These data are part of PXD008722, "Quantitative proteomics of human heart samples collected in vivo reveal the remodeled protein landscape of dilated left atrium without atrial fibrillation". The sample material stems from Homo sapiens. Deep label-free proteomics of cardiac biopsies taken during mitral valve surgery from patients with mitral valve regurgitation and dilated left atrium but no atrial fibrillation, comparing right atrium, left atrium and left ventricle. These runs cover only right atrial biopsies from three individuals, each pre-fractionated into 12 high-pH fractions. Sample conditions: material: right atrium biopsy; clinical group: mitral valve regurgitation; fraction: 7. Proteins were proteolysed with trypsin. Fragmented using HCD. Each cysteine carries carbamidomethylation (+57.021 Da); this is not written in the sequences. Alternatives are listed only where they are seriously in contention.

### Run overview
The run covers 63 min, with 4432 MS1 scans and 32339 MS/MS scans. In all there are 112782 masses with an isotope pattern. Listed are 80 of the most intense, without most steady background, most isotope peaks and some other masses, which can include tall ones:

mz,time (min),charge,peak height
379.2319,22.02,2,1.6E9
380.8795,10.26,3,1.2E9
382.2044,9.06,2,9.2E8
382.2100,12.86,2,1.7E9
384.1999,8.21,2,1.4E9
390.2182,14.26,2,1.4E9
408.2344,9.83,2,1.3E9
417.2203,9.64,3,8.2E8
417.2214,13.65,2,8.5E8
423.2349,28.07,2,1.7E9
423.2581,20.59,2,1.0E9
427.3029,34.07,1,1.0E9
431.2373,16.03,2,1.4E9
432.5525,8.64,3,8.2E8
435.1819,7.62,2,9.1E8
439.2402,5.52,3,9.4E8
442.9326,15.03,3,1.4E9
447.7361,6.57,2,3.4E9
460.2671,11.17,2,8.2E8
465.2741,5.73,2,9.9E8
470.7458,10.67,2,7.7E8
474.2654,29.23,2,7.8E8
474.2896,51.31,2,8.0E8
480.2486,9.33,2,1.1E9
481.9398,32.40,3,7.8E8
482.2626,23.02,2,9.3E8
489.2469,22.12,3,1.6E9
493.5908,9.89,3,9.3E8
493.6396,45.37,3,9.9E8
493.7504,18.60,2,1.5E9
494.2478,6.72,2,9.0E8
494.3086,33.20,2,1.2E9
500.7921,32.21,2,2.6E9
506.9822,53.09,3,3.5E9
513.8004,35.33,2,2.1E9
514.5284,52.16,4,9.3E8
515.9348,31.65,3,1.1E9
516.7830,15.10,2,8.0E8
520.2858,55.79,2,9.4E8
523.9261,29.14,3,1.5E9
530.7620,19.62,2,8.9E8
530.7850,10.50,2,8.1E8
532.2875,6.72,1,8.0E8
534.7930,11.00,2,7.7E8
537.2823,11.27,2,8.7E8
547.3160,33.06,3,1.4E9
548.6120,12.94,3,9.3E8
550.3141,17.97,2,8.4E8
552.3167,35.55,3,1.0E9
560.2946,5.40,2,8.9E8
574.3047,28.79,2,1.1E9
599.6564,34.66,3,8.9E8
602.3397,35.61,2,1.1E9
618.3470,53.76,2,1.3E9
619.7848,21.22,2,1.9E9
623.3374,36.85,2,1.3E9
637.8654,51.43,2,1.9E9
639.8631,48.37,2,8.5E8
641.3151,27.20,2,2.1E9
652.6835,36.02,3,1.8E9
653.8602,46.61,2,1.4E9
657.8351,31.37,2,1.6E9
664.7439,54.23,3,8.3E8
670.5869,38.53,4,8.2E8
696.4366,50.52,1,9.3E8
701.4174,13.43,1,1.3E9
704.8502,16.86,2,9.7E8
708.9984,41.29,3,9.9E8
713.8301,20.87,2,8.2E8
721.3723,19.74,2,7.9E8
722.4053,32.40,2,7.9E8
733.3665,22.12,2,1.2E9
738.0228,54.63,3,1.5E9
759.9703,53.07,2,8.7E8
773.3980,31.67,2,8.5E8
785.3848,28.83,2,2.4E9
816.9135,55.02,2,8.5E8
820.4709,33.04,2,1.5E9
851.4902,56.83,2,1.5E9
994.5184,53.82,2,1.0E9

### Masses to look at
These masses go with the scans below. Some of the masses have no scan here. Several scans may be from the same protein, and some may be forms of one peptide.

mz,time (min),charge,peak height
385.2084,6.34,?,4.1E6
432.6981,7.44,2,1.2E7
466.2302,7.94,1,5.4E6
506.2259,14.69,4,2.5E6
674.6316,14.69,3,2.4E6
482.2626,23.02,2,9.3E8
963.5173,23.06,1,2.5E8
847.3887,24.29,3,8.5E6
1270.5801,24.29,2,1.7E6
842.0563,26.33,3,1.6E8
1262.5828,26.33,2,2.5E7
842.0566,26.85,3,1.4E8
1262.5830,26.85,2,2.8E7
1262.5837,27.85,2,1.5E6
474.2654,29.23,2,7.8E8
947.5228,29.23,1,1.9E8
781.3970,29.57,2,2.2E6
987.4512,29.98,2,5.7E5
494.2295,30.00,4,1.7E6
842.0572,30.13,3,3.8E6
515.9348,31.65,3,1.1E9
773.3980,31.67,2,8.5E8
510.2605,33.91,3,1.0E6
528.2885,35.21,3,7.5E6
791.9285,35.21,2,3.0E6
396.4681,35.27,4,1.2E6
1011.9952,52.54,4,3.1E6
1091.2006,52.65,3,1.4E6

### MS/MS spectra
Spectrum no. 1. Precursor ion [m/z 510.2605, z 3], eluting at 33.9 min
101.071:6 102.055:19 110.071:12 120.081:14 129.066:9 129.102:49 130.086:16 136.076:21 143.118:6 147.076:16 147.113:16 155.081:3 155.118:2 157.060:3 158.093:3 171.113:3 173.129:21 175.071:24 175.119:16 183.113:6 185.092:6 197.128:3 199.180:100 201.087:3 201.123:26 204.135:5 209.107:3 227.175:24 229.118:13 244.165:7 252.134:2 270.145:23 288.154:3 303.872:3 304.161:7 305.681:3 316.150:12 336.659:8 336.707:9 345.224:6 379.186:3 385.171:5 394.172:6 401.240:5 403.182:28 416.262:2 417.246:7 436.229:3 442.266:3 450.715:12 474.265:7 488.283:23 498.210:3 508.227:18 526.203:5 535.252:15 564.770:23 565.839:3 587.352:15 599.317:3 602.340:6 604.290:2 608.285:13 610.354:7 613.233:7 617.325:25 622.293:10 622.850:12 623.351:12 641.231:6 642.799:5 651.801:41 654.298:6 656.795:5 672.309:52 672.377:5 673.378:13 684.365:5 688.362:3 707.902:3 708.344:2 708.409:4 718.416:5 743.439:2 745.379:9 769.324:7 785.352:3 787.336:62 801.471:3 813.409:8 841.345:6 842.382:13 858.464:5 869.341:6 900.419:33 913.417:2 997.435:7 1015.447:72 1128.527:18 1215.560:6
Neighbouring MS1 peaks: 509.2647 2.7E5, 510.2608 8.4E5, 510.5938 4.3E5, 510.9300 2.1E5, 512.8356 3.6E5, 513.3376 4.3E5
First choice: LLSSLDIDHN(-17.03)QYK
Est. probability: 55%
Not ruled out: LLSSLDIDHNQ(-17.03)YK, 15%; anything else, 30%
Same sequence; the site is what is uncertain.
Source protein: Myosin-6 (MYH6, P13533) (or a close relative), if the peptide is right
Interpreted peaks, taking the likeliest candidate: a2 (199.180) | y8 (1015.447) | y6 (787.336) | y5 (672.309) | y1-H2O (129.102) | y11++ (651.801) | y7 (900.419) | int. SSLD (403.182) | int. LS (201.123) | int. SS (175.071) | b2 (227.175) | y9++ (564.770) | int. LSS-H2O (270.145) | imm(Y) (136.076) | int. LS-CO (173.129) | y9 (1128.527) | y8++ (508.227) | y1-NH3 (130.086) | y1 (147.113) | y2-NH3++ (147.076) | y4 (535.252) | y10++ (608.285) | int. LD (229.118) | imm(H) (110.071) | y7++ (450.715) | int. SLD (316.150) | y5++ (336.659) | y8-H2O (997.435) | y6-H2O (769.324) | imm(Q) (101.071) | y6++ (394.172) | int. LS-H2O (183.113) | y10 (1215.560) | b4 (401.240) | int. HN(-17.03)QY (526.203) | y6-H2O++ (385.171) | y11-H2O++ (642.799) | int. SS-H2O (157.060) | int. LSS (288.154) | y12++ (708.344)

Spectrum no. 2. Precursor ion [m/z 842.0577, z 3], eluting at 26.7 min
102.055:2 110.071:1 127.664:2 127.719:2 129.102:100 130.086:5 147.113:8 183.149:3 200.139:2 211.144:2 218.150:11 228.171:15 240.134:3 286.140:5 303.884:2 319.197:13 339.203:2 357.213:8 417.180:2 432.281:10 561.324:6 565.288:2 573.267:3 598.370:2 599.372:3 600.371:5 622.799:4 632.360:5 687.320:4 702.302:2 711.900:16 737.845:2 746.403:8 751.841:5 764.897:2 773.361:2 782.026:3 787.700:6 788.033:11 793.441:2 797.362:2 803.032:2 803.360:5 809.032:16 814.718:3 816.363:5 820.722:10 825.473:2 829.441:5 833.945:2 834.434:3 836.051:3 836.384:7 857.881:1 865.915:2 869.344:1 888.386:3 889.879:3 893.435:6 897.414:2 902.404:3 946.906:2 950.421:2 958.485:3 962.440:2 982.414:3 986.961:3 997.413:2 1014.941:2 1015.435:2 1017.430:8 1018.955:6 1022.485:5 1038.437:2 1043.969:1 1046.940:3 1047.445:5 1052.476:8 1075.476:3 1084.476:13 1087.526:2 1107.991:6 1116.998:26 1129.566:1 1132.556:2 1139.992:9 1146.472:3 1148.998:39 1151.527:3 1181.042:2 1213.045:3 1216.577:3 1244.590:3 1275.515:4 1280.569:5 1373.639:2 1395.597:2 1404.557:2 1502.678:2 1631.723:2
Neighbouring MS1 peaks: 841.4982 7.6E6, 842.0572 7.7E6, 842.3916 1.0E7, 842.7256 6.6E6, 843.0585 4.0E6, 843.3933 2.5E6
First choice: VKEMNERLEDEEEM(+15.99)NAELTAK
Est. probability: 99%
Source protein: Myosin-6 (MYH6, P13533) (or a close relative)
Interpreted peaks: y1-H2O (129.102) | y19++ (1148.998) | y19-CH4SO++ (1116.998) | y20+++ (809.032) | b2 (228.171) | y18++ (1084.476) | y3 (319.197) | y2 (218.150) | precursor-CH4SO+++ (820.722) | y4 (432.281) | y19-H2O++ (1139.992) | y1 (147.113) | y7 (746.403) | b3 (357.213) | y18-CH4SO++ (1052.476) | precursor-NH3+++ (836.384) | y5 (561.324) | y17++ (1018.955) | y8 (893.435) | b13++ (816.363) | b12++ (751.841) | y6 (632.360) | y1-NH3 (130.086) | y9 (1022.485) | y8-CH4SO (829.441) | b17++ isotope (1047.445) | y11 (1280.569) | b10++ (622.799) | b11++ (687.320) | y9-CH4SO (958.485) | y20++ (1213.045) | precursor-H2O+++ (836.051) | b17++ (1046.940) | b16++ (982.414) | y17-CH4SO++ (986.961) | b10 (1244.590) | b14++ (889.879) | y10 (1151.527) | y18-H2O++ (1075.476) | b9++ (565.288) | b11 (1373.639) | b12 (1502.678) | y12 (1395.597) | y15++ (897.414) | y2-H2O (200.139) | b15++ (946.906) | b2-NH3 (211.144) | b13 (1631.723) | b3-H2O (339.203) | y20-CH4SO++ (1181.042) | y10-CH4SO (1087.526) | imm(E) (102.055) | b17-NH3++ (1038.437) | b9 (1129.566)

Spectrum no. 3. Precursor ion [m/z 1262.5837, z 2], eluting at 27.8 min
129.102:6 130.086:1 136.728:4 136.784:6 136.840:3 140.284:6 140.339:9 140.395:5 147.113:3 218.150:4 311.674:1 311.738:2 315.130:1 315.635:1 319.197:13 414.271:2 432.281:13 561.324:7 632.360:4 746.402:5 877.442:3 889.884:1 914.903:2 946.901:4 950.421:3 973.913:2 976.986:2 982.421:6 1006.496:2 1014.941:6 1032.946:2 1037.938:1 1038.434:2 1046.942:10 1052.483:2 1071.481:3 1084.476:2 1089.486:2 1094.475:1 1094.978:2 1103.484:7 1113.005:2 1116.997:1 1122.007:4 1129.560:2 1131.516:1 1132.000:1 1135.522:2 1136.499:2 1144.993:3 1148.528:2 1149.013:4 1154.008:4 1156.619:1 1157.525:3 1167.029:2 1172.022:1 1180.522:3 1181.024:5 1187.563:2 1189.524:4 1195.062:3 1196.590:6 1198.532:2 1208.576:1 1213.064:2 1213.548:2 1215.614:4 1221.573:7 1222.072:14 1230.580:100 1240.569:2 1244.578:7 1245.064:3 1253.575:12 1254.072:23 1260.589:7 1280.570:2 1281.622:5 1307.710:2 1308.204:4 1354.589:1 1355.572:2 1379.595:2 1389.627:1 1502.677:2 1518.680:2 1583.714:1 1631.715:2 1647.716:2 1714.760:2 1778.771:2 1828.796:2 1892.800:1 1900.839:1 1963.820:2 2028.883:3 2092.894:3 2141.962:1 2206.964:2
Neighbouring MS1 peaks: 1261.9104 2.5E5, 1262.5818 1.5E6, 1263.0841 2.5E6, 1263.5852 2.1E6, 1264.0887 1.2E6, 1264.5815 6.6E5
The same neutral mass as scan 2, at another charge. A modification may sit on another residue here, which would move the fragments between the two sites. The peaks in common include scan 2's y1, y2, y3, y4, y5, y6, y7 and y18++.
First choice: VKEM(+15.99)NERLEDEEEMNAELTAK
Est. probability: 99%
Source protein: Myosin-6 (MYH6, P13533) (or a close relative)
Interpreted peaks: precursor-CH4SO++ (1230.580) | precursor-NH3++ (1254.072) | y3 (319.197) | y4 (432.281) | precursor-H2O++ (1253.575) | b17++ (1046.942) | b18++ (1103.484) | y5 (561.324) | b10 (1260.589) | b10-CH4SO (1196.590) | y1-H2O (129.102) | b16++ (982.421) | b20-NH3++ (1181.024) | y7 (746.402) | b19++ (1154.008) | y2 (218.150) | y6 (632.360) | b20++ (1189.524) | b15++ (946.901) | b17-CH4SO (2028.883) | b19-H2O++ (1144.993) | y1 (147.113) | y8 (877.442) | b20-H2O++ (1180.522) | b17 (2092.894) | b18-NH3++ (1094.978) | y18-CH4SO++ (1052.483) | b14 (1778.771) | y9 (1006.496) | y18++ (1084.476) | b17-NH3++ (1038.434) | y12 (1379.595) | b13 (1647.716) | y10 (1135.522) | y4-H2O (414.271) | b14-CH4SO (1714.760) | b16-NH3++ (973.913) | b16 (1963.820) | b12 (1518.680) | b15-CH4SO (1828.796) | b18-CH4SO (2141.962) | b14++ (889.884) | int. NAE (315.130) | b17-H2O++ (1037.938) | b18-H2O++ (1094.475) | b13-CH4SO (1583.714) | b15 (1892.800) | y1-NH3 (130.086) | b11 (1389.627)

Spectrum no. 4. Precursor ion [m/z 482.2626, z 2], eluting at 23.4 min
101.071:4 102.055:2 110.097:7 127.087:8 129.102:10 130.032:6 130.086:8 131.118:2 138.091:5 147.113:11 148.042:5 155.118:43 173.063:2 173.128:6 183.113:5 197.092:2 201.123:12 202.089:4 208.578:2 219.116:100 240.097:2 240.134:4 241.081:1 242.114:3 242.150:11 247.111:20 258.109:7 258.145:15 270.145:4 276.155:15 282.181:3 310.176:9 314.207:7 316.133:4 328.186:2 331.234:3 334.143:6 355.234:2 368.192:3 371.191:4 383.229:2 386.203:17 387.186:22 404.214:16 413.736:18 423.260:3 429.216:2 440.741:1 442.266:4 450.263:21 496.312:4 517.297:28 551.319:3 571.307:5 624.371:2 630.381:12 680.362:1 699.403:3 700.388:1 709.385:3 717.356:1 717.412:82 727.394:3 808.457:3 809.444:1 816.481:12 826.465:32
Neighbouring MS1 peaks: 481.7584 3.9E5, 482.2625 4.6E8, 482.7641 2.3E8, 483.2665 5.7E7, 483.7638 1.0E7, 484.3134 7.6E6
First choice: M(+15.99)VSLLQEK
Est. probability: 99%
Source protein: Myosin-6 (MYH6, P13533) (or a close relative)
Interpreted peaks: a2 (219.116) | y6 (717.412) | y4 (517.297) | y3-NH3 (387.186) | precursor-CH4SO++ (450.263) | b2 (247.111) | y3-H2O (386.203) | y3 (404.214) | y2 (276.155) | y2-H2O (258.145) | y5 (630.381) | y7 (816.481) | int. SL (201.123) | int. LQ (242.150) | y1 (147.113) | y1-H2O (129.102) | y1-NH3 (130.086) | int. QE (258.109) | int. SLL (314.207) | b3 (334.143) | int. SL-CO (173.128) | b2-CH4SO (183.113) | int. SLLQ (442.266) | b3-CH4SO (270.145) | int. LQE (371.191) | b3-H2O (316.133) | imm(Q) (101.071) | b5-CH4SO (496.312) | y6-H2O (699.403) | b6-CH4SO (624.371) | int. QE-H2O (240.097) | b4-H2O (429.216) | b4-CH4SO (383.229) | int. LLQ (355.234) | imm(E) (102.055) | y6-NH3 (700.388)

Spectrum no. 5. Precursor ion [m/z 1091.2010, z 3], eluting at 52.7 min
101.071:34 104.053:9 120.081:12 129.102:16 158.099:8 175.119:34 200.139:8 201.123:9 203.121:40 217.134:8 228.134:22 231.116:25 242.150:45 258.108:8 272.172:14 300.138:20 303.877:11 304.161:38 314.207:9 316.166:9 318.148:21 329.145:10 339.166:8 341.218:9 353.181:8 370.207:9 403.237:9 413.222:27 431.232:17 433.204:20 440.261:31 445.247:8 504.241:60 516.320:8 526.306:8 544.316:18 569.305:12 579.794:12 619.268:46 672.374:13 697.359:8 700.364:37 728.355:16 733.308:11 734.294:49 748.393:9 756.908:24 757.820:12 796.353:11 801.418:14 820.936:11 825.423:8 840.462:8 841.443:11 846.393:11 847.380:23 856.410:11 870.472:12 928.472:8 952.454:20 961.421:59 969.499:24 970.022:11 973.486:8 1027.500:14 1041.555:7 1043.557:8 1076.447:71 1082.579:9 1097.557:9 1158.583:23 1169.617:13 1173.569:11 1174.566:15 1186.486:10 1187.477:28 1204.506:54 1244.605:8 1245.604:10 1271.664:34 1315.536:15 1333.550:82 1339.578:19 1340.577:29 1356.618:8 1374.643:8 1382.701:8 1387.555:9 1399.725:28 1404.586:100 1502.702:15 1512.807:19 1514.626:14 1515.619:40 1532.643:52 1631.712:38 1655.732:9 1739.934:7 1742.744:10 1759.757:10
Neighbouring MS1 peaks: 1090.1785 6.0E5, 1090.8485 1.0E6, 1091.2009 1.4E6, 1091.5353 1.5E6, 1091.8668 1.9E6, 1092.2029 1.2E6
First choice: MVSLLQEKNDLQLQVQAEQDNLN(+0.98)DAEER
Est. probability: 98%
Source protein: Myosin-6 (MYH6, P13533)
Interpreted peaks: y12 (1404.586) | y11 (1333.550) | y9 (1076.447) | y4 (504.241) | y8 (961.421) | y10 (1204.506) | y13 (1532.643) | y6 (734.294) | y5 (619.268) | int. LQ (242.150) | a2 (203.121) | y13-NH3 (1515.619) | y14 (1631.712) | y2 (304.161) | b12++ (700.364) | y1 (175.119) | imm(Q) (101.071) | b11 (1271.664) | b12 (1399.725) | y10-NH3 (1187.477) | b4-H2O (413.222) | b2 (231.116) | b13++ (756.908) | b10 (1158.583) | y7 (847.380) | int. QV (228.134) | b3 (318.148) | y3 (433.204) | b3-H2O (300.138) | b13 (1512.807) | b5 (544.316) | b4 (431.232) | y11-H2O (1315.536) | b7 (801.418) | y13-H2O (1514.626) | b6 (672.374) | b10++ (579.794) | y13-H2O++ (757.820) | b15++ (870.472) | b14++ (820.936) | b17++ (970.022) | y10-H2O (1186.486) | int. QAE (329.145) | y15 (1759.757) | y15-NH3 (1742.744) | int. SL (201.123) | y12-NH3 (1387.555) | a4 (403.237) | int. LQV (341.218) | b13-NH3++ (748.393) | int. QLQ (370.207) | imm(M) (104.053) | int. SLL (314.207) | b9 (1043.557) | a5 (516.320) | int. QV-CO (200.139) | b5-H2O (526.306) | b12-NH3 (1382.701) | int. QE (258.108) | b15 (1739.934)

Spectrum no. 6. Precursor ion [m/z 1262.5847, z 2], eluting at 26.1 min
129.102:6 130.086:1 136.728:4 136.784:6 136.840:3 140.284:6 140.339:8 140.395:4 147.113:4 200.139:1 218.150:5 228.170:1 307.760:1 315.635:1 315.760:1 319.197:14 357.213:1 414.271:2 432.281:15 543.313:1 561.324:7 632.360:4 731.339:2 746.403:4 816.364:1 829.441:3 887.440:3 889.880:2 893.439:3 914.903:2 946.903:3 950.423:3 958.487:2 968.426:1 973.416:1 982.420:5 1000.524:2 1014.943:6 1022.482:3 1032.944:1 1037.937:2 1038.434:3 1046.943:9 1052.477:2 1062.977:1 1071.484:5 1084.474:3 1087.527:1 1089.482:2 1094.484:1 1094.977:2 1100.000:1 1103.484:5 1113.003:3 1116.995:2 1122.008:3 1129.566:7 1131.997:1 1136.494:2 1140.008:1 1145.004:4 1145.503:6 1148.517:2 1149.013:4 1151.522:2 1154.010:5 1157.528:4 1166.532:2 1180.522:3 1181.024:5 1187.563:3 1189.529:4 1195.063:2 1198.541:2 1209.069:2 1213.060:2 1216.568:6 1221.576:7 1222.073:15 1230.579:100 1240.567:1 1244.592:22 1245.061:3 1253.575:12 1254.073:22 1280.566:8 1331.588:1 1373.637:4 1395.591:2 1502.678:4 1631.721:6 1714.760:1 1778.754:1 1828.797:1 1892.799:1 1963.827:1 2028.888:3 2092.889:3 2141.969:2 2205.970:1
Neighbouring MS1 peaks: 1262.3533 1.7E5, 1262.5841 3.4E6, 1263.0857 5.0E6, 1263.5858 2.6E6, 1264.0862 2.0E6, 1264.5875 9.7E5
Same precursor as scan 3, but 2 min earlier. A modification may sit on another residue here, which would move the fragments between the two sites. Shared peaks include scan 3's y1, y2, y3, y4, y5, y6, y7 and y18++.
First choice: VKEMNERLEDEEEM(+15.99)NAELTAK
Est. probability: 99%
Source protein: Myosin-6 (MYH6, P13533) (or a close relative)
Interpreted peaks: precursor-CH4SO++ (1230.579) | precursor-NH3++ (1254.073) | b10 (1244.592) | y4 (432.281) | y3 (319.197) | precursor-H2O++ (1253.575) | b17++ (1046.943) | y11 (1280.566) | y5 (561.324) | b9 (1129.566) | y11-CH4SO (1216.568) | y1-H2O (129.102) | b13 (1631.721) | b19-NH3++ (1145.503) | b18++ (1103.484) | b16++ (982.420) | y2 (218.150) | b20-NH3++ (1181.024) | b19++ (1154.010) | b20++ (1189.529) | y6 (632.360) | b12 (1502.678) | y1 (147.113) | b11 (1373.637) | y7 (746.403) | b19-H2O++ (1145.004) | y18++ (1084.474) | b17-NH3++ (1038.434) | y8-CH4SO (829.441) | b20-H2O++ (1180.522) | b17-CH4SO (2028.888) | b7 (887.440) | y8 (893.439) | y9 (1022.482) | b15++ (946.903) | b17 (2092.889) | y18-CH4SO++ (1052.477) | y10 (1151.522) | b6 (731.339) | y12 (1395.591) | b18-NH3++ (1094.977) | y4-H2O (414.271) | b17-H2O++ (1037.937) | b8 (1000.524) | y9-CH4SO (958.487) | b14++ (889.880) | b18-CH4SO (2141.969) | b18 (2205.970) | y1-NH3 (130.086) | b14 (1778.754) | y10-CH4SO (1087.527) | b16 (1963.827) | b2 (228.170) | b14-CH4SO (1714.760) | b16-H2O++ (973.416) | y2-H2O (200.139) | b18-H2O++ (1094.484) | y5-H2O (543.313) | b13++ (816.364) | y12-CH4SO (1331.588) | b15 (1892.799) | b3 (357.213) | b15-CH4SO (1828.797)

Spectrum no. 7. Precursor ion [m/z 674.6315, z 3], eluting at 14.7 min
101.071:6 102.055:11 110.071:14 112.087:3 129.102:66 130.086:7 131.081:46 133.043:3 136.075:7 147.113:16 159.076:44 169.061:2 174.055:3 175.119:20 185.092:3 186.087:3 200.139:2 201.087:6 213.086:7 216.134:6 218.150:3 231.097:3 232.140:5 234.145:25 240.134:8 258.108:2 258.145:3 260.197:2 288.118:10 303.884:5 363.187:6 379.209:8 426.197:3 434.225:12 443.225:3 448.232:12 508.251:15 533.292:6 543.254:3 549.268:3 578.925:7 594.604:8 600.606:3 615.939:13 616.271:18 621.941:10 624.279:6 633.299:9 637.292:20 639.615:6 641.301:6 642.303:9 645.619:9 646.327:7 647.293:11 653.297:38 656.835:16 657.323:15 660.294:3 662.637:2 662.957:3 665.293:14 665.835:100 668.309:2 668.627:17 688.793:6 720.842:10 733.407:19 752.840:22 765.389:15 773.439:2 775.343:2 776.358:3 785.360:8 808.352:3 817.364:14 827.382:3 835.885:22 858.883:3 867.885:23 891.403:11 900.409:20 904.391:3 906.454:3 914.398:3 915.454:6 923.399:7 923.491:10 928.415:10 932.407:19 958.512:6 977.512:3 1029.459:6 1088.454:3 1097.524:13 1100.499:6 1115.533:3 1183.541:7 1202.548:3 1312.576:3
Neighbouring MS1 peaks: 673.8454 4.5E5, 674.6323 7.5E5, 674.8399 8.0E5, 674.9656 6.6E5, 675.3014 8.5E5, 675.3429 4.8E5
First choice: SAETEKEM(+15.99)ATM(+31.99)KEEFGR
Est. probability: 90%
Source protein: Myosin-6 (MYH6, P13533)
Interpreted peaks: a2 (131.081) | b2 (159.076) | precursor-CH4SO+++ (653.297) | y14++ (867.885) | y14-CH4SO++ (835.885) | y12++ (752.840) | y15-CH4SO++ (900.409) | y5 (637.292) | y1 (175.119) | y15++ (932.407) | precursor-H2O+++ (668.627) | y4 (508.251) | y6 (765.389) | y13++ (817.364) | imm(E) (102.055) | y12-CH4SO++ (720.842) | b3 (288.118) | y15+++ (621.941) | y7 (928.415) | y16+++ (645.619) | y3 (379.209) | y13-CH4SO++ (785.360) | y10-CH4SO (1183.541) | y14+++ (578.925) | y15-H2O++ (923.399) | y10++ (624.279) | y8 (1029.459) | y9 (1100.499) | y11++ (688.793) | y2 (232.140) | y14-H2O++ (858.883) | y11-CH4SO (1312.576) | y13-H2O++ (808.352) | imm(R-NH3) (112.087) | b7 (775.343)

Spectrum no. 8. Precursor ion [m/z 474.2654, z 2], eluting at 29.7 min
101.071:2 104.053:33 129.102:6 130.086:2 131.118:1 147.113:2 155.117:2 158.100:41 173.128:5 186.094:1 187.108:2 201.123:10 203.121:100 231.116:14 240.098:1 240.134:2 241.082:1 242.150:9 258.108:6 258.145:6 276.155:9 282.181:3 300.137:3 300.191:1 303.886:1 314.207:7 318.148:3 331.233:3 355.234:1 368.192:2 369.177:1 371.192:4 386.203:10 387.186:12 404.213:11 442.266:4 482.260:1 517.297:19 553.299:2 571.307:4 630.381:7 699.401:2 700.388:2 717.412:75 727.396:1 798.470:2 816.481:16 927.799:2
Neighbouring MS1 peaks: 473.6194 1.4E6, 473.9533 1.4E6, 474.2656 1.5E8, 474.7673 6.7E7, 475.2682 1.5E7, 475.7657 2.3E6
Against scan 4, this peptide measures about 15.99 Da lighter. Shared peaks include scan 4's y1, y2, y3, y4, y5, y6 and y7. Shifted by that mass: scan 4's b2 to 231.116, b3 to 318.148.
First choice: MVSLLQEK
Est. probability: 99%
Source protein: Myosin-6 (MYH6, P13533) (or a close relative)
Interpreted peaks: a2 (203.121) | y6 (717.412) | imm(M) (104.053) | y4 (517.297) | y7 (816.481) | b2 (231.116) | y3-NH3 (387.186) | y3 (404.213) | int. SL (201.123) | y3-H2O (386.203) | int. LQ (242.150) | y2 (276.155) | y5 (630.381) | int. SLL (314.207) | y2-H2O (258.145) | int. QE (258.108) | y1-H2O (129.102) | int. SL-CO (173.128) | int. LQE (371.192) | int. SLLQ (442.266) | b3-H2O (300.137) | b3 (318.148) | int. VSL-H2O (282.181) | imm(Q) (101.071) | y6-NH3 (700.388) | y1 (147.113) | y7-H2O (798.470) | y6-H2O (699.401) | int. VS (187.108) | y1-NH3 (130.086) | int. QE-H2O (240.098) | int. VSL (300.191) | int. LLQ (355.234)

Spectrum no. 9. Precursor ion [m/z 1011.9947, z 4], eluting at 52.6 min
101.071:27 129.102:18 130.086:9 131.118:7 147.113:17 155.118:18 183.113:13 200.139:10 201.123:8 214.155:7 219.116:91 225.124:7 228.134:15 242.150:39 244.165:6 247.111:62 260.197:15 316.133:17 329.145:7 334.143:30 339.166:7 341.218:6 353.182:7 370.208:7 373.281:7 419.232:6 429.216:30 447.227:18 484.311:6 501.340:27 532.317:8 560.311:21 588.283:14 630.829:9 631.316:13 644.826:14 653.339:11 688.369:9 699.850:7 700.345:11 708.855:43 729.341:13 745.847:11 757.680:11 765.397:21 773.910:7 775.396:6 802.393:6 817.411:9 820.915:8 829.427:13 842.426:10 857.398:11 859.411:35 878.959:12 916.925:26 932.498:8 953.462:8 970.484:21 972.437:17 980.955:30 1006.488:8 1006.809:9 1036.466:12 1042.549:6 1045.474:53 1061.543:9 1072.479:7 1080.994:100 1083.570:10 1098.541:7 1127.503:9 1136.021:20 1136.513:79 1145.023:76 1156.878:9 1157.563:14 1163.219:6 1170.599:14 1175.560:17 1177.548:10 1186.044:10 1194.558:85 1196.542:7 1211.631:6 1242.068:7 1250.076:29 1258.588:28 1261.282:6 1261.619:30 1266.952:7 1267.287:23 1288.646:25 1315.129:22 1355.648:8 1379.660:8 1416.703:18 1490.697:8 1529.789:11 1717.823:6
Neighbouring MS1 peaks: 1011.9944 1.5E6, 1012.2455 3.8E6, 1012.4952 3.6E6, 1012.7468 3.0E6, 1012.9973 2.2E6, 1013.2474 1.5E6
Against scan 4, the neutral mass is about 3081.44 Da heavier. Recurring here: that scan's b2, b3 and y1.
First choice: M(+15.99)VSLLQEKN(+0.98)DLQLQVQAEQDNLNDAEERCDQLIK
Est. probability: 95%
Source protein: Myosin-6 (MYH6, P13533)
Interpreted peaks: y18++ (1080.994) | a2 (219.116) | y20++ (1194.558) | y19-NH3++ (1136.513) | y19++ (1145.023) | b2 (247.111) | y17++ (1045.474) | b12++ (708.855) | int. LQ (242.150) | y14++ (859.411) | y10 (1261.619) | b4-H2O (429.216) | y16++ (980.955) | b3 (334.143) | y21-NH3++ (1250.076) | y21++ (1258.588) | y4 (501.340) | imm(Q) (101.071) | y15++ (916.925) | b11 (1288.646) | y32+++ isotope (1267.287) | y22++ (1315.129) | b5 (560.311) | b13++ (765.397) | y19-H2O++ (1136.021) | b12 (1416.703) | y1-H2O (129.102) | b4 (447.227) | y1 (147.113) | b3-H2O (316.133) | b10 (1175.560) | y16-NH3++ (972.437) | y2 (260.197) | int. QV (228.134) | b11++ (644.826) | b10++ (588.283) | y10++ (631.316) | b14++ (829.427) | b2-CH4SO (183.113) | y17-H2O++ (1036.466) | b15++ (878.959) | b12-NH3++ (700.345) | y12++ (745.847) | b13 (1529.789) | y20-NH3++ (1186.044) | int. QV-CO (200.139) | b6 (688.369) | y8 (1061.543) | y1-NH3 (130.086) | b7 (817.411) | y12 (1490.697) | y7 (932.498) | int. SL (201.123) | a5 (532.317) | b14-NH3++ (820.915) | int. QAE (329.145) | b19-NH3++ (1098.541) | y32+++ (1266.952) | y18-NH3++ (1072.479) | b12-H2O++ (699.850) | int. QLQ (370.208) | y3 (373.281) | int. LQ-CO (214.155) | y4-NH3 (484.311) | y14 (1717.823) | int. LQV (341.218) | y13++ (802.393) | a4 (419.232)

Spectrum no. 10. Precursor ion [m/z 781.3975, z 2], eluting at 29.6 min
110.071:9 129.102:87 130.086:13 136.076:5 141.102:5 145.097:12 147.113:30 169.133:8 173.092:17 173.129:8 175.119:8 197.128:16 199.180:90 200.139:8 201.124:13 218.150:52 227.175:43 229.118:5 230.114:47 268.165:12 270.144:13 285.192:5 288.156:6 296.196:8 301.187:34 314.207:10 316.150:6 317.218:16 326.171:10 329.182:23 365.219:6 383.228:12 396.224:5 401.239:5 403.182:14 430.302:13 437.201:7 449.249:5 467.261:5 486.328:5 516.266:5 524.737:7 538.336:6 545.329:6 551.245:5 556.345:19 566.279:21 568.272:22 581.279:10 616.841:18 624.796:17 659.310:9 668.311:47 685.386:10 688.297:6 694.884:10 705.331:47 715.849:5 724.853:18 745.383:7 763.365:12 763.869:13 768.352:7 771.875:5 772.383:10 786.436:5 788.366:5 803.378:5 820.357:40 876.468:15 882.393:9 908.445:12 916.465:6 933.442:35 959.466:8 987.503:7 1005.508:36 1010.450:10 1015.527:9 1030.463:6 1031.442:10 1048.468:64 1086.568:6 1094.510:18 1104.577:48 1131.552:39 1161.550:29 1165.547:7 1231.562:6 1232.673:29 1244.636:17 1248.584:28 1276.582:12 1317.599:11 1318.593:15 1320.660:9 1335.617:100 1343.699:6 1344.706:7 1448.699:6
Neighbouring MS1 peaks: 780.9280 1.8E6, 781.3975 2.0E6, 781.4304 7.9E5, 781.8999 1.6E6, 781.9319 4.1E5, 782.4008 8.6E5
First choice: unidentified

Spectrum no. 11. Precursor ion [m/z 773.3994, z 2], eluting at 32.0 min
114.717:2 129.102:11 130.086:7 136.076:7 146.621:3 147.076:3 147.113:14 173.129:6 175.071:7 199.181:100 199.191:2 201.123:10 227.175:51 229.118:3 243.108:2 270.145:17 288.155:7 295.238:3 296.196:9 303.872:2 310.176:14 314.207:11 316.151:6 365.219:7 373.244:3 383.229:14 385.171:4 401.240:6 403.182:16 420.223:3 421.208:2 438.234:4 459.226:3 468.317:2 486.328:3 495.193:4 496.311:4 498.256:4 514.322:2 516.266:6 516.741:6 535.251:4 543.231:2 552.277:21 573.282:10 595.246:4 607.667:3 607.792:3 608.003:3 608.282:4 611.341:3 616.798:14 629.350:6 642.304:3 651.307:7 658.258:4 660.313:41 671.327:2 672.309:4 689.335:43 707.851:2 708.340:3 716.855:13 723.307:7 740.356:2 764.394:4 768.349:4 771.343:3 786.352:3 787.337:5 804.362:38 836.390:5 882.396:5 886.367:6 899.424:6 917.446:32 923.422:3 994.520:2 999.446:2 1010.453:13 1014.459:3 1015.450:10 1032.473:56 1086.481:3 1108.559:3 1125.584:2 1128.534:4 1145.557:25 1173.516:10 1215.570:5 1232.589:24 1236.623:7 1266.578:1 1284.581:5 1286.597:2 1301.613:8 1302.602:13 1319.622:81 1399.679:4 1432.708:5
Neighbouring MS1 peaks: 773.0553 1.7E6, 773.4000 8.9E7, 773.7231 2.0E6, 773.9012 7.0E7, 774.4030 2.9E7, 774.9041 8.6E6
First choice: LLSSLDIDHNQYK
Est. probability: 99%
Source protein: Myosin-6 (MYH6, P13533) (or a close relative)
Interpreted peaks: a2 (199.181) | y11 (1319.622) | y8 (1032.473) | b2 (227.175) | y5 (689.335) | y11++ (660.313) | y6 (804.362) | y7 (917.446) | y9 (1145.557) | y10 (1232.589) | y4 (552.277) | int. LSS-H2O (270.145) | int. SSLD (403.182) | b4-H2O (383.229) | y1 (147.113) | y10++ (616.798) | y2 (310.176) | y12++ (716.855) | y11-NH3 (1302.602) | b3 (314.207) | y1-H2O (129.102) | y9++ (573.282) | y8-NH3 (1015.450) | int. LS (201.123) | b3-H2O (296.196) | y11-H2O (1301.613) | int. LSS (288.155) | y1-NH3 (130.086) | y11-H2O++ (651.307) | imm(Y) (136.076) | int. SS (175.071) | b11 (1236.623) | y8++ (516.741) | b4 (401.240) | int. LS-CO (173.129) | b6 (629.350) | int. SLD (316.151) | y6-NH3 (787.337) | y12 (1432.708) | y10-NH3 (1215.570) | y3 (438.234) | int. DHNQ (495.193) | y5-NH3 (672.309) | y10-NH3++ (608.282) | y4-NH3 (535.251) | precursor-H2O++ (764.394) | y9-NH3 (1128.534) | b5-H2O (496.311) | b12 (1399.679) | y12-NH3++ (708.340) | a5 (486.328) | int. LD (229.118) | b10 (1108.559) | int. SS-CO (147.076) | a4 (373.244) | y7++ (459.226) | y3-H2O (420.223) | b6-H2O (611.341) | y8-H2O (1014.459) | y6-H2O (786.352) | y10-H2O++ (607.792) | int. HNQY (543.231) | y3-NH3 (421.208) | b9 (994.520) | b5 (514.322) | y12-H2O++ (707.851) | int. NQ (243.108)

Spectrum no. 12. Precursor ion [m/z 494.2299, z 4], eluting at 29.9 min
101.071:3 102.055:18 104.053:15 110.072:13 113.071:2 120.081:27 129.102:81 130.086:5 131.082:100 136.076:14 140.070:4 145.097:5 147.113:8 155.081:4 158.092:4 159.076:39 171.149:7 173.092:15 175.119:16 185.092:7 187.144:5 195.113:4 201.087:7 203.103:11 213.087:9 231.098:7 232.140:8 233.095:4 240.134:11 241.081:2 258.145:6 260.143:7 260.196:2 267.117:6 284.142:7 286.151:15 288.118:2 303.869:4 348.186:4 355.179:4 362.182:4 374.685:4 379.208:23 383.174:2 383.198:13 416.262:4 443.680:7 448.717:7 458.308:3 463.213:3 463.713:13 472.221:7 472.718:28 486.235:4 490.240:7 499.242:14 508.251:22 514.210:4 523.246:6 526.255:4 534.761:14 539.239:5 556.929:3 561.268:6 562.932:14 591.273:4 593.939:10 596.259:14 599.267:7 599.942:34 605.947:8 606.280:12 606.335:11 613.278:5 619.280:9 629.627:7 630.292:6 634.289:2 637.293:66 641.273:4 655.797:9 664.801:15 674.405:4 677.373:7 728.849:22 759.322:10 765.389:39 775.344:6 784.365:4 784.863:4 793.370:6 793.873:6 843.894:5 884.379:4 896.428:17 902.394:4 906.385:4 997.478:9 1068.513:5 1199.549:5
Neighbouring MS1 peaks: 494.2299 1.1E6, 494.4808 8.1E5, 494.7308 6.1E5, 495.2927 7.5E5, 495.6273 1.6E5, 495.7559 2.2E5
Against scan 7, this peptide measures about 47.98 Da lighter. The peaks in common include that scan's b3, b7, y1, y2, y3, y4, y5 and y6. Shifted by that mass, divided by the ion's charge: scan 7's y11++ to 664.801, y12++ to 728.849, y13++ to 793.370, y14++ to 843.894, y14+++ to 562.932.
First choice: SAETEKEMATMKEEFGR
Est. probability: 99%
Source protein: Myosin-6 (MYH6, P13533)
Interpreted peaks: a2 (131.082) | y5 (637.293) | b2 (159.076) | y6 (765.389) | imm(F) (120.081) | y3 (379.208) | y4 (508.251) | y12++ (728.849) | imm(E) (102.055) | y7 (896.428) | y1 (175.119) | y11++ (664.801) | imm(M) (104.053) | int. AT (173.092) | y8++ (499.242) | y14+++ (562.932) | y9++ (534.761) | b11-H2O++ (596.259) | y6++ (383.198) | y15+++ isotope (606.280) | int. ET-CO (203.103) | int. EK-H2O (240.134) | y8 (997.478) | y5-H2O (619.280) | int. ET-H2O (213.087) | y11-H2O++ (655.797) | y2 (232.140) | y15+++ (605.947) | int. ET (231.098) | y7++ (448.717) | y16+++ (629.627) | int. AE (201.087) | int. MK (260.143) | y4-H2O (490.240) | y13++ isotope (793.873) | b7 (775.344) | y13++ (793.370) | int. EK (258.145) | y9 (1068.513) | y10 (1199.549) | y14++ (843.894) | int. AT-CO (145.097) | y10-H2O++ (591.273) | y12+++ (486.235) | y1-NH3 (158.092) | int. AT-H2O (155.081) | y6-NH3++ (374.685) | y3-NH3 (362.182) | int. TM (233.095) | y13-NH3++ (784.863) | b8 (906.385) | y13-H2O++ (784.365) | b3 (288.118)

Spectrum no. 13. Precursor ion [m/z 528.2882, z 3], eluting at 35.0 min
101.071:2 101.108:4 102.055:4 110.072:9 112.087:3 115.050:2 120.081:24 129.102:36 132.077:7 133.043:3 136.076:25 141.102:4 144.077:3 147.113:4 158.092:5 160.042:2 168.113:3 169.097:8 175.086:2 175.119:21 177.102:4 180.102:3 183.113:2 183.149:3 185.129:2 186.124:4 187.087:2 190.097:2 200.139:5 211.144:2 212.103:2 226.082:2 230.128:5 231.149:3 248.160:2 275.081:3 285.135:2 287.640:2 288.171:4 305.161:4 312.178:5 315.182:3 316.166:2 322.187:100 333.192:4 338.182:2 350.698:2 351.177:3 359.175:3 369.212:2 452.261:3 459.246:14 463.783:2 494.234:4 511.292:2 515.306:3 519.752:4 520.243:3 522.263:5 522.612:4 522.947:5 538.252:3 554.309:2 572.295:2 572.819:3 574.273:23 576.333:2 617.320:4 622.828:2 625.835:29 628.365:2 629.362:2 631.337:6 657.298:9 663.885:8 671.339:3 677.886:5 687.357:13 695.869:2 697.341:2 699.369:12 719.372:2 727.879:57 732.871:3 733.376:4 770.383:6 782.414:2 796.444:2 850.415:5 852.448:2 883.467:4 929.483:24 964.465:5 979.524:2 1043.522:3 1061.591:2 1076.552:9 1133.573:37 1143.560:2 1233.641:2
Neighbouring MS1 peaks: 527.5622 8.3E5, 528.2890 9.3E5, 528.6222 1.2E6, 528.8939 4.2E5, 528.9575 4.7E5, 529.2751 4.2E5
First choice: KGFPNRILYGDFR
Est. probability: 99%
Source protein: Myosin-6 (MYH6, P13533) (or a close relative)
Interpreted peaks: y2 (322.187) | y12++ (727.879) | y10++ (625.835) | imm(Y) (136.076) | imm(F) (120.081) | y1 (175.119) | y11++ (699.369) | y5 (657.298) | b2-NH3 (169.097) | b11++ (631.337) | y6 (770.383) | precursor-NH3+++ isotope (522.947) | y1-NH3 (158.092) | b2 (186.124) | y10-NH3++ (617.320) | precursor-NH3+++ (522.612) | y2-NH3 (305.161) | y7 (883.467) | a1 (101.108) | b3 (333.192) | y4 (494.234) | imm(R-NH3) (112.087) | b3-H2O (315.182) | b2-H2O (168.113) | b11-NH3++ (622.828) | b12-H2O++ (695.869) | b3-NH3 (316.166) | int. PN (212.103) | b6++ (350.698) | y10-NH3 (1233.641) | y12-NH3++ (719.372) | b8++ (463.783) | b7-NH3 (796.444)

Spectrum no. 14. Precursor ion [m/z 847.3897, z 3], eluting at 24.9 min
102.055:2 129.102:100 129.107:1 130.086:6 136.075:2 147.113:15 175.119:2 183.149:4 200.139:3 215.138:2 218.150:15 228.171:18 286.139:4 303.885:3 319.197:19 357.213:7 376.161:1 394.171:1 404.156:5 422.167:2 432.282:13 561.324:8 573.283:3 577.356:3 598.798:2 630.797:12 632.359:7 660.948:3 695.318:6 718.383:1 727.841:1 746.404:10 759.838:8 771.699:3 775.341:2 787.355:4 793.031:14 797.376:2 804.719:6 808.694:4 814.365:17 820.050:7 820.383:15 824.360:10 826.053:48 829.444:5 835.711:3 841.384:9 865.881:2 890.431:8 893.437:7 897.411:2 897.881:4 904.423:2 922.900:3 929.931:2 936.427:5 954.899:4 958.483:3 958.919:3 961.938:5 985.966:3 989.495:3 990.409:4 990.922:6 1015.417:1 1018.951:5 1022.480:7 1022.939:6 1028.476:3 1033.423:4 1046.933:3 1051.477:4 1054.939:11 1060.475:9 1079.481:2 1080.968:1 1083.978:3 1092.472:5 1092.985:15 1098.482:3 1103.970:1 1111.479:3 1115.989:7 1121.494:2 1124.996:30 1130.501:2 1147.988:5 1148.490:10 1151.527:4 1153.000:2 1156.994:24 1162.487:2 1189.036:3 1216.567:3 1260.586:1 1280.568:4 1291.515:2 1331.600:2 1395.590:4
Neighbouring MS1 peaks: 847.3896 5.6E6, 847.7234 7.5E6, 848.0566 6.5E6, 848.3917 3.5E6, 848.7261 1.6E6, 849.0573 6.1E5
Compared with scan 6, this peptide measures about 15.99 Da heavier. The peaks in common include scan 6's y5, y6, y7, y8, y9, y10, y11 and y12. Moved by the same mass, divided by the ion's charge: scan 6's b10 to 1260.586, b13++ to 824.360, b14++ to 897.881, b15++ to 954.899, b16++ to 990.409.
First choice: VKEM(+15.99)NERLEDEEEM(+15.99)NAELTAK
Est. probability: 99%
Source protein: Myosin-6 (MYH6, P13533) (or a close relative)
Interpreted peaks: y1-H2O (129.102) | precursor-CH4SO+++ (826.053) | y19-CH4SO++ (1124.996) | y19++ (1156.994) | y3 (319.197) | b2 (228.171) | y20+++ (814.365) | y2 (218.150) | y1 (147.113) | y4 (432.282) | b10++ (630.797) | b17++ (1054.939) | y19-NH3++ (1148.490) | b13++ (824.360) | y7 (746.404) | y18-CH4SO++ (1060.475) | precursor-H2O+++ (841.384) | y5 (561.324) | b12++ (759.838) | b3 (357.213) | y8 (893.437) | y9 (1022.480) | y6 (632.359) | b11++ (695.318) | y1-NH3 (130.086) | y18++ (1092.472) | y17++ (1018.951) | y16++ (961.938) | y8-CH4SO (829.444) | y19-H2O++ (1147.988) | y11 (1280.568) | b14++ (897.881) | b15++ (954.899) | b16++ (990.409) | y12 (1395.590) | y10 (1151.527) | b9++ (573.283) | b18++ (1111.479) | y11-CH4SO (1216.567) | y9-CH4SO (958.483) | y2-H2O (200.139) | b19-H2O++ (1153.000) | imm(E) (102.055) | y16-CH4SO++ (929.931) | y12-CH4SO (1331.600) | y15++ (897.411) | b10 (1260.586)

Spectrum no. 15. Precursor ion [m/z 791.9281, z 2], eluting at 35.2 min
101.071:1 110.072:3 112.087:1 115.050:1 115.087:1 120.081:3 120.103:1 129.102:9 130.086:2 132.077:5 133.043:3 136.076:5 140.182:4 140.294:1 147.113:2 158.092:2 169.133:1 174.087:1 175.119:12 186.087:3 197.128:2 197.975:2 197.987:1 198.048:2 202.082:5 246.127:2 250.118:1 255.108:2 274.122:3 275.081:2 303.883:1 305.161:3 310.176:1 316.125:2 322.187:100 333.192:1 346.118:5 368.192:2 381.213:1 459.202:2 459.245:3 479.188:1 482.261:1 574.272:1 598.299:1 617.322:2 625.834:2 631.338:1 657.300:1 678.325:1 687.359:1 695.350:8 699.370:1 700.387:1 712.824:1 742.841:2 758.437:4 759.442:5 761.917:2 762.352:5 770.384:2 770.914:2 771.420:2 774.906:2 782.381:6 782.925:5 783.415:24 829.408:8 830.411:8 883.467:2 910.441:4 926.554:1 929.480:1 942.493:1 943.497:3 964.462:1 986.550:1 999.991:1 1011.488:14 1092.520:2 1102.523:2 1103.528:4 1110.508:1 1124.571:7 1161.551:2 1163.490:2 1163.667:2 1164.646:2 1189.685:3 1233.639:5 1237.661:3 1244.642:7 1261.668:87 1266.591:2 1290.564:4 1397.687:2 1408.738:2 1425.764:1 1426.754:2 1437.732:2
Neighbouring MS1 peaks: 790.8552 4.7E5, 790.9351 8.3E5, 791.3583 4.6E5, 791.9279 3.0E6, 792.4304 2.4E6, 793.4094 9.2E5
Same neutral mass as scan 13, at another charge and at about the same time. Shared peaks include scan 13's b11++, y1, y2, y5, y6, y7, y10++ and y11++.
First choice: KGFPNRILYGDFR
Est. probability: 99%
Source protein: Myosin-6 (MYH6, P13533) (or a close relative)
Interpreted peaks: y2 (322.187) | b11 (1261.668) | precursor-NH3++ (783.415) | y1 (175.119) | b11-NH3 (1244.642) | precursor-H2O++ (782.925) | y10-NH3 (1233.639) | imm(Y) (136.076) | y2-NH3 (305.161) | imm(F) (120.081) | y7 (883.467) | b12 (1408.738) | y1-NH3 (158.092) | y10-NH3++ (617.322) | y12-NH3 (1437.732) | y10++ (625.834) | y6 (770.384) | b6 (700.387) | b11++ (631.338) | imm(R-NH3) (112.087) | b3 (333.192) | b8 (926.554) | y11++ (699.370) | y5 (657.300)

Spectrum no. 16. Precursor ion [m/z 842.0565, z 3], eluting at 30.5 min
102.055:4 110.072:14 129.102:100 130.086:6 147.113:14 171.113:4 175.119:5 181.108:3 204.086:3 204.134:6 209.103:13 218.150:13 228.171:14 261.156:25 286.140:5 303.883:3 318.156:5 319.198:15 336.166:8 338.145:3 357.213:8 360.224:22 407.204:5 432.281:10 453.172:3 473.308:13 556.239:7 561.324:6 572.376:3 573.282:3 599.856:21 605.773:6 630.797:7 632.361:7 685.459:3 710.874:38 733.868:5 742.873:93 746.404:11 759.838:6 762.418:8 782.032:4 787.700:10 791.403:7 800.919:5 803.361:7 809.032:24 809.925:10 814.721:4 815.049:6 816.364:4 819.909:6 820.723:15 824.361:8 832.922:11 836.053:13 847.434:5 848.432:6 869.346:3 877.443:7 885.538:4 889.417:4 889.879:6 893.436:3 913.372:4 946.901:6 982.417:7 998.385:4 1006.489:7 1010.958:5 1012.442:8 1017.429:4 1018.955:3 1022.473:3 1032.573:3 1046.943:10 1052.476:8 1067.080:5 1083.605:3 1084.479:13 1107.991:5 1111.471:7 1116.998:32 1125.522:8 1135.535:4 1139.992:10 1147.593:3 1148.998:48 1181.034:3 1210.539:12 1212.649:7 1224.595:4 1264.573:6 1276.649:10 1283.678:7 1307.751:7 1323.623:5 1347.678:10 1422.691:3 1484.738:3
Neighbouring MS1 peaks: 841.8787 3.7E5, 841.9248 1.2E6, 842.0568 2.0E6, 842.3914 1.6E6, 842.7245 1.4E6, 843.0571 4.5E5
Same precursor as scan 2, but 4 min later. A modification may sit on another residue here, which would move the fragments between the two sites. Shared peaks include that scan's y3, y4, y5, y6, y7, y18++, y19++ and y20+++.
First choice: VKEM(+15.99)NERLEDEEEMNAELTAK
Est. probability: 99%
Source protein: Myosin-6 (MYH6, P13533) (or a close relative)
Interpreted peaks: y1-H2O (129.102) | y19++ (1148.998) | y19-CH4SO++ (1116.998) | y20+++ (809.032) | precursor-CH4SO+++ (820.723) | y3 (319.198) | y1 (147.113) | b2 (228.171) | y18++ (1084.479) | precursor-H2O+++ (836.053) | y2 (218.150) | y7 (746.404) | b17++ (1046.943) | y4 (432.281) | y19-H2O++ (1139.992) | b13++ (824.361) | y18-CH4SO++ (1052.476) | b3 (357.213) | b16++ (982.417) | y8 (877.443) | y9 (1006.489) | b10++ (630.797) | y6 (632.361) | b15++ (946.901) | y1-NH3 (130.086) | b14++ (889.879) | b12++ (759.838) | y11 (1264.573) | y5 (561.324) | y17++ (1010.958) | y10 (1135.535) | imm(E) (102.055) | y15++ (889.417) | b9++ (573.282)

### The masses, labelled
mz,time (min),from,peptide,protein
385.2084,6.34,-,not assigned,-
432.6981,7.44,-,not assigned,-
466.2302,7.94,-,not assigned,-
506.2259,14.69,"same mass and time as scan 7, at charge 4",SAETEKEM(+15.99)ATM(+31.99)KEEFGR,MYH6
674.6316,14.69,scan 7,SAETEKEM(+15.99)ATM(+31.99)KEEFGR,MYH6
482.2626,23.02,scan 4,M(+15.99)VSLLQEK,MYH6 (or a close relative)
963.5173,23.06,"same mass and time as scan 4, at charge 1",M(+15.99)VSLLQEK,MYH6 (or a close relative)
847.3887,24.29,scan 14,VKEM(+15.99)NERLEDEEEM(+15.99)NAELTAK,MYH6 (or a close relative)
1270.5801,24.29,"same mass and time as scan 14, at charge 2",VKEM(+15.99)NERLEDEEEM(+15.99)NAELTAK,MYH6 (or a close relative)
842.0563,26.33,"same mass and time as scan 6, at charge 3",VKEMNERLEDEEEM(+15.99)NAELTAK,MYH6 (or a close relative)
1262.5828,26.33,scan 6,VKEMNERLEDEEEM(+15.99)NAELTAK,MYH6 (or a close relative)
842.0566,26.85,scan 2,VKEMNERLEDEEEM(+15.99)NAELTAK,MYH6 (or a close relative)
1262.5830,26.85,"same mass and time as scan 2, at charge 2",VKEMNERLEDEEEM(+15.99)NAELTAK,MYH6 (or a close relative)
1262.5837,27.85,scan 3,VKEM(+15.99)NERLEDEEEMNAELTAK,MYH6 (or a close relative)
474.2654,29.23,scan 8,MVSLLQEK,MYH6 (or a close relative)
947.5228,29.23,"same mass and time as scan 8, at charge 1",MVSLLQEK,MYH6 (or a close relative)
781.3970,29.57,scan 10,not assigned,-
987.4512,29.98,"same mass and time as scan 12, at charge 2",SAETEKEMATMKEEFGR,MYH6
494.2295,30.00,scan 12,SAETEKEMATMKEEFGR,MYH6
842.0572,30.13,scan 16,VKEM(+15.99)NERLEDEEEMNAELTAK,MYH6 (or a close relative)
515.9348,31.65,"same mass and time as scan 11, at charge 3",LLSSLDIDHNQYK,MYH6 (or a close relative)
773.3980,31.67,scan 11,LLSSLDIDHNQYK,MYH6 (or a close relative)
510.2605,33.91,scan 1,LLSSLDIDHN(-17.03)QYK (uncertain),"MYH6 (or a close relative), if the peptide is right"
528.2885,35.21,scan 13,KGFPNRILYGDFR,MYH6 (or a close relative)
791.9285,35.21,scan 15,KGFPNRILYGDFR,MYH6 (or a close relative)
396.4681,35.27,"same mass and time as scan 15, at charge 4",KGFPNRILYGDFR,MYH6 (or a close relative)
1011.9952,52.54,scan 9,M(+15.99)VSLLQEKN(+0.98)DLQLQVQAEQDNLNDAEERCDQLIK,MYH6
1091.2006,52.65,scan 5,MVSLLQEKNDLQLQVQAEQDNLN(+0.98)DAEER,MYH6

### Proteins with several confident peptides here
- Scans 2, 3, 4, 5, 6, 7, 8, 9, 11, 12, 13, 14, 15 and 16: 7 peptides of Myosin-6 (MYH6, P13533). These scans cover residues 709-721, 747-759, 844-860, 879-912 and 921-941 of its 1939 residues. 4 of the peptides could also come from a close relative. Scan 1 may belong here too.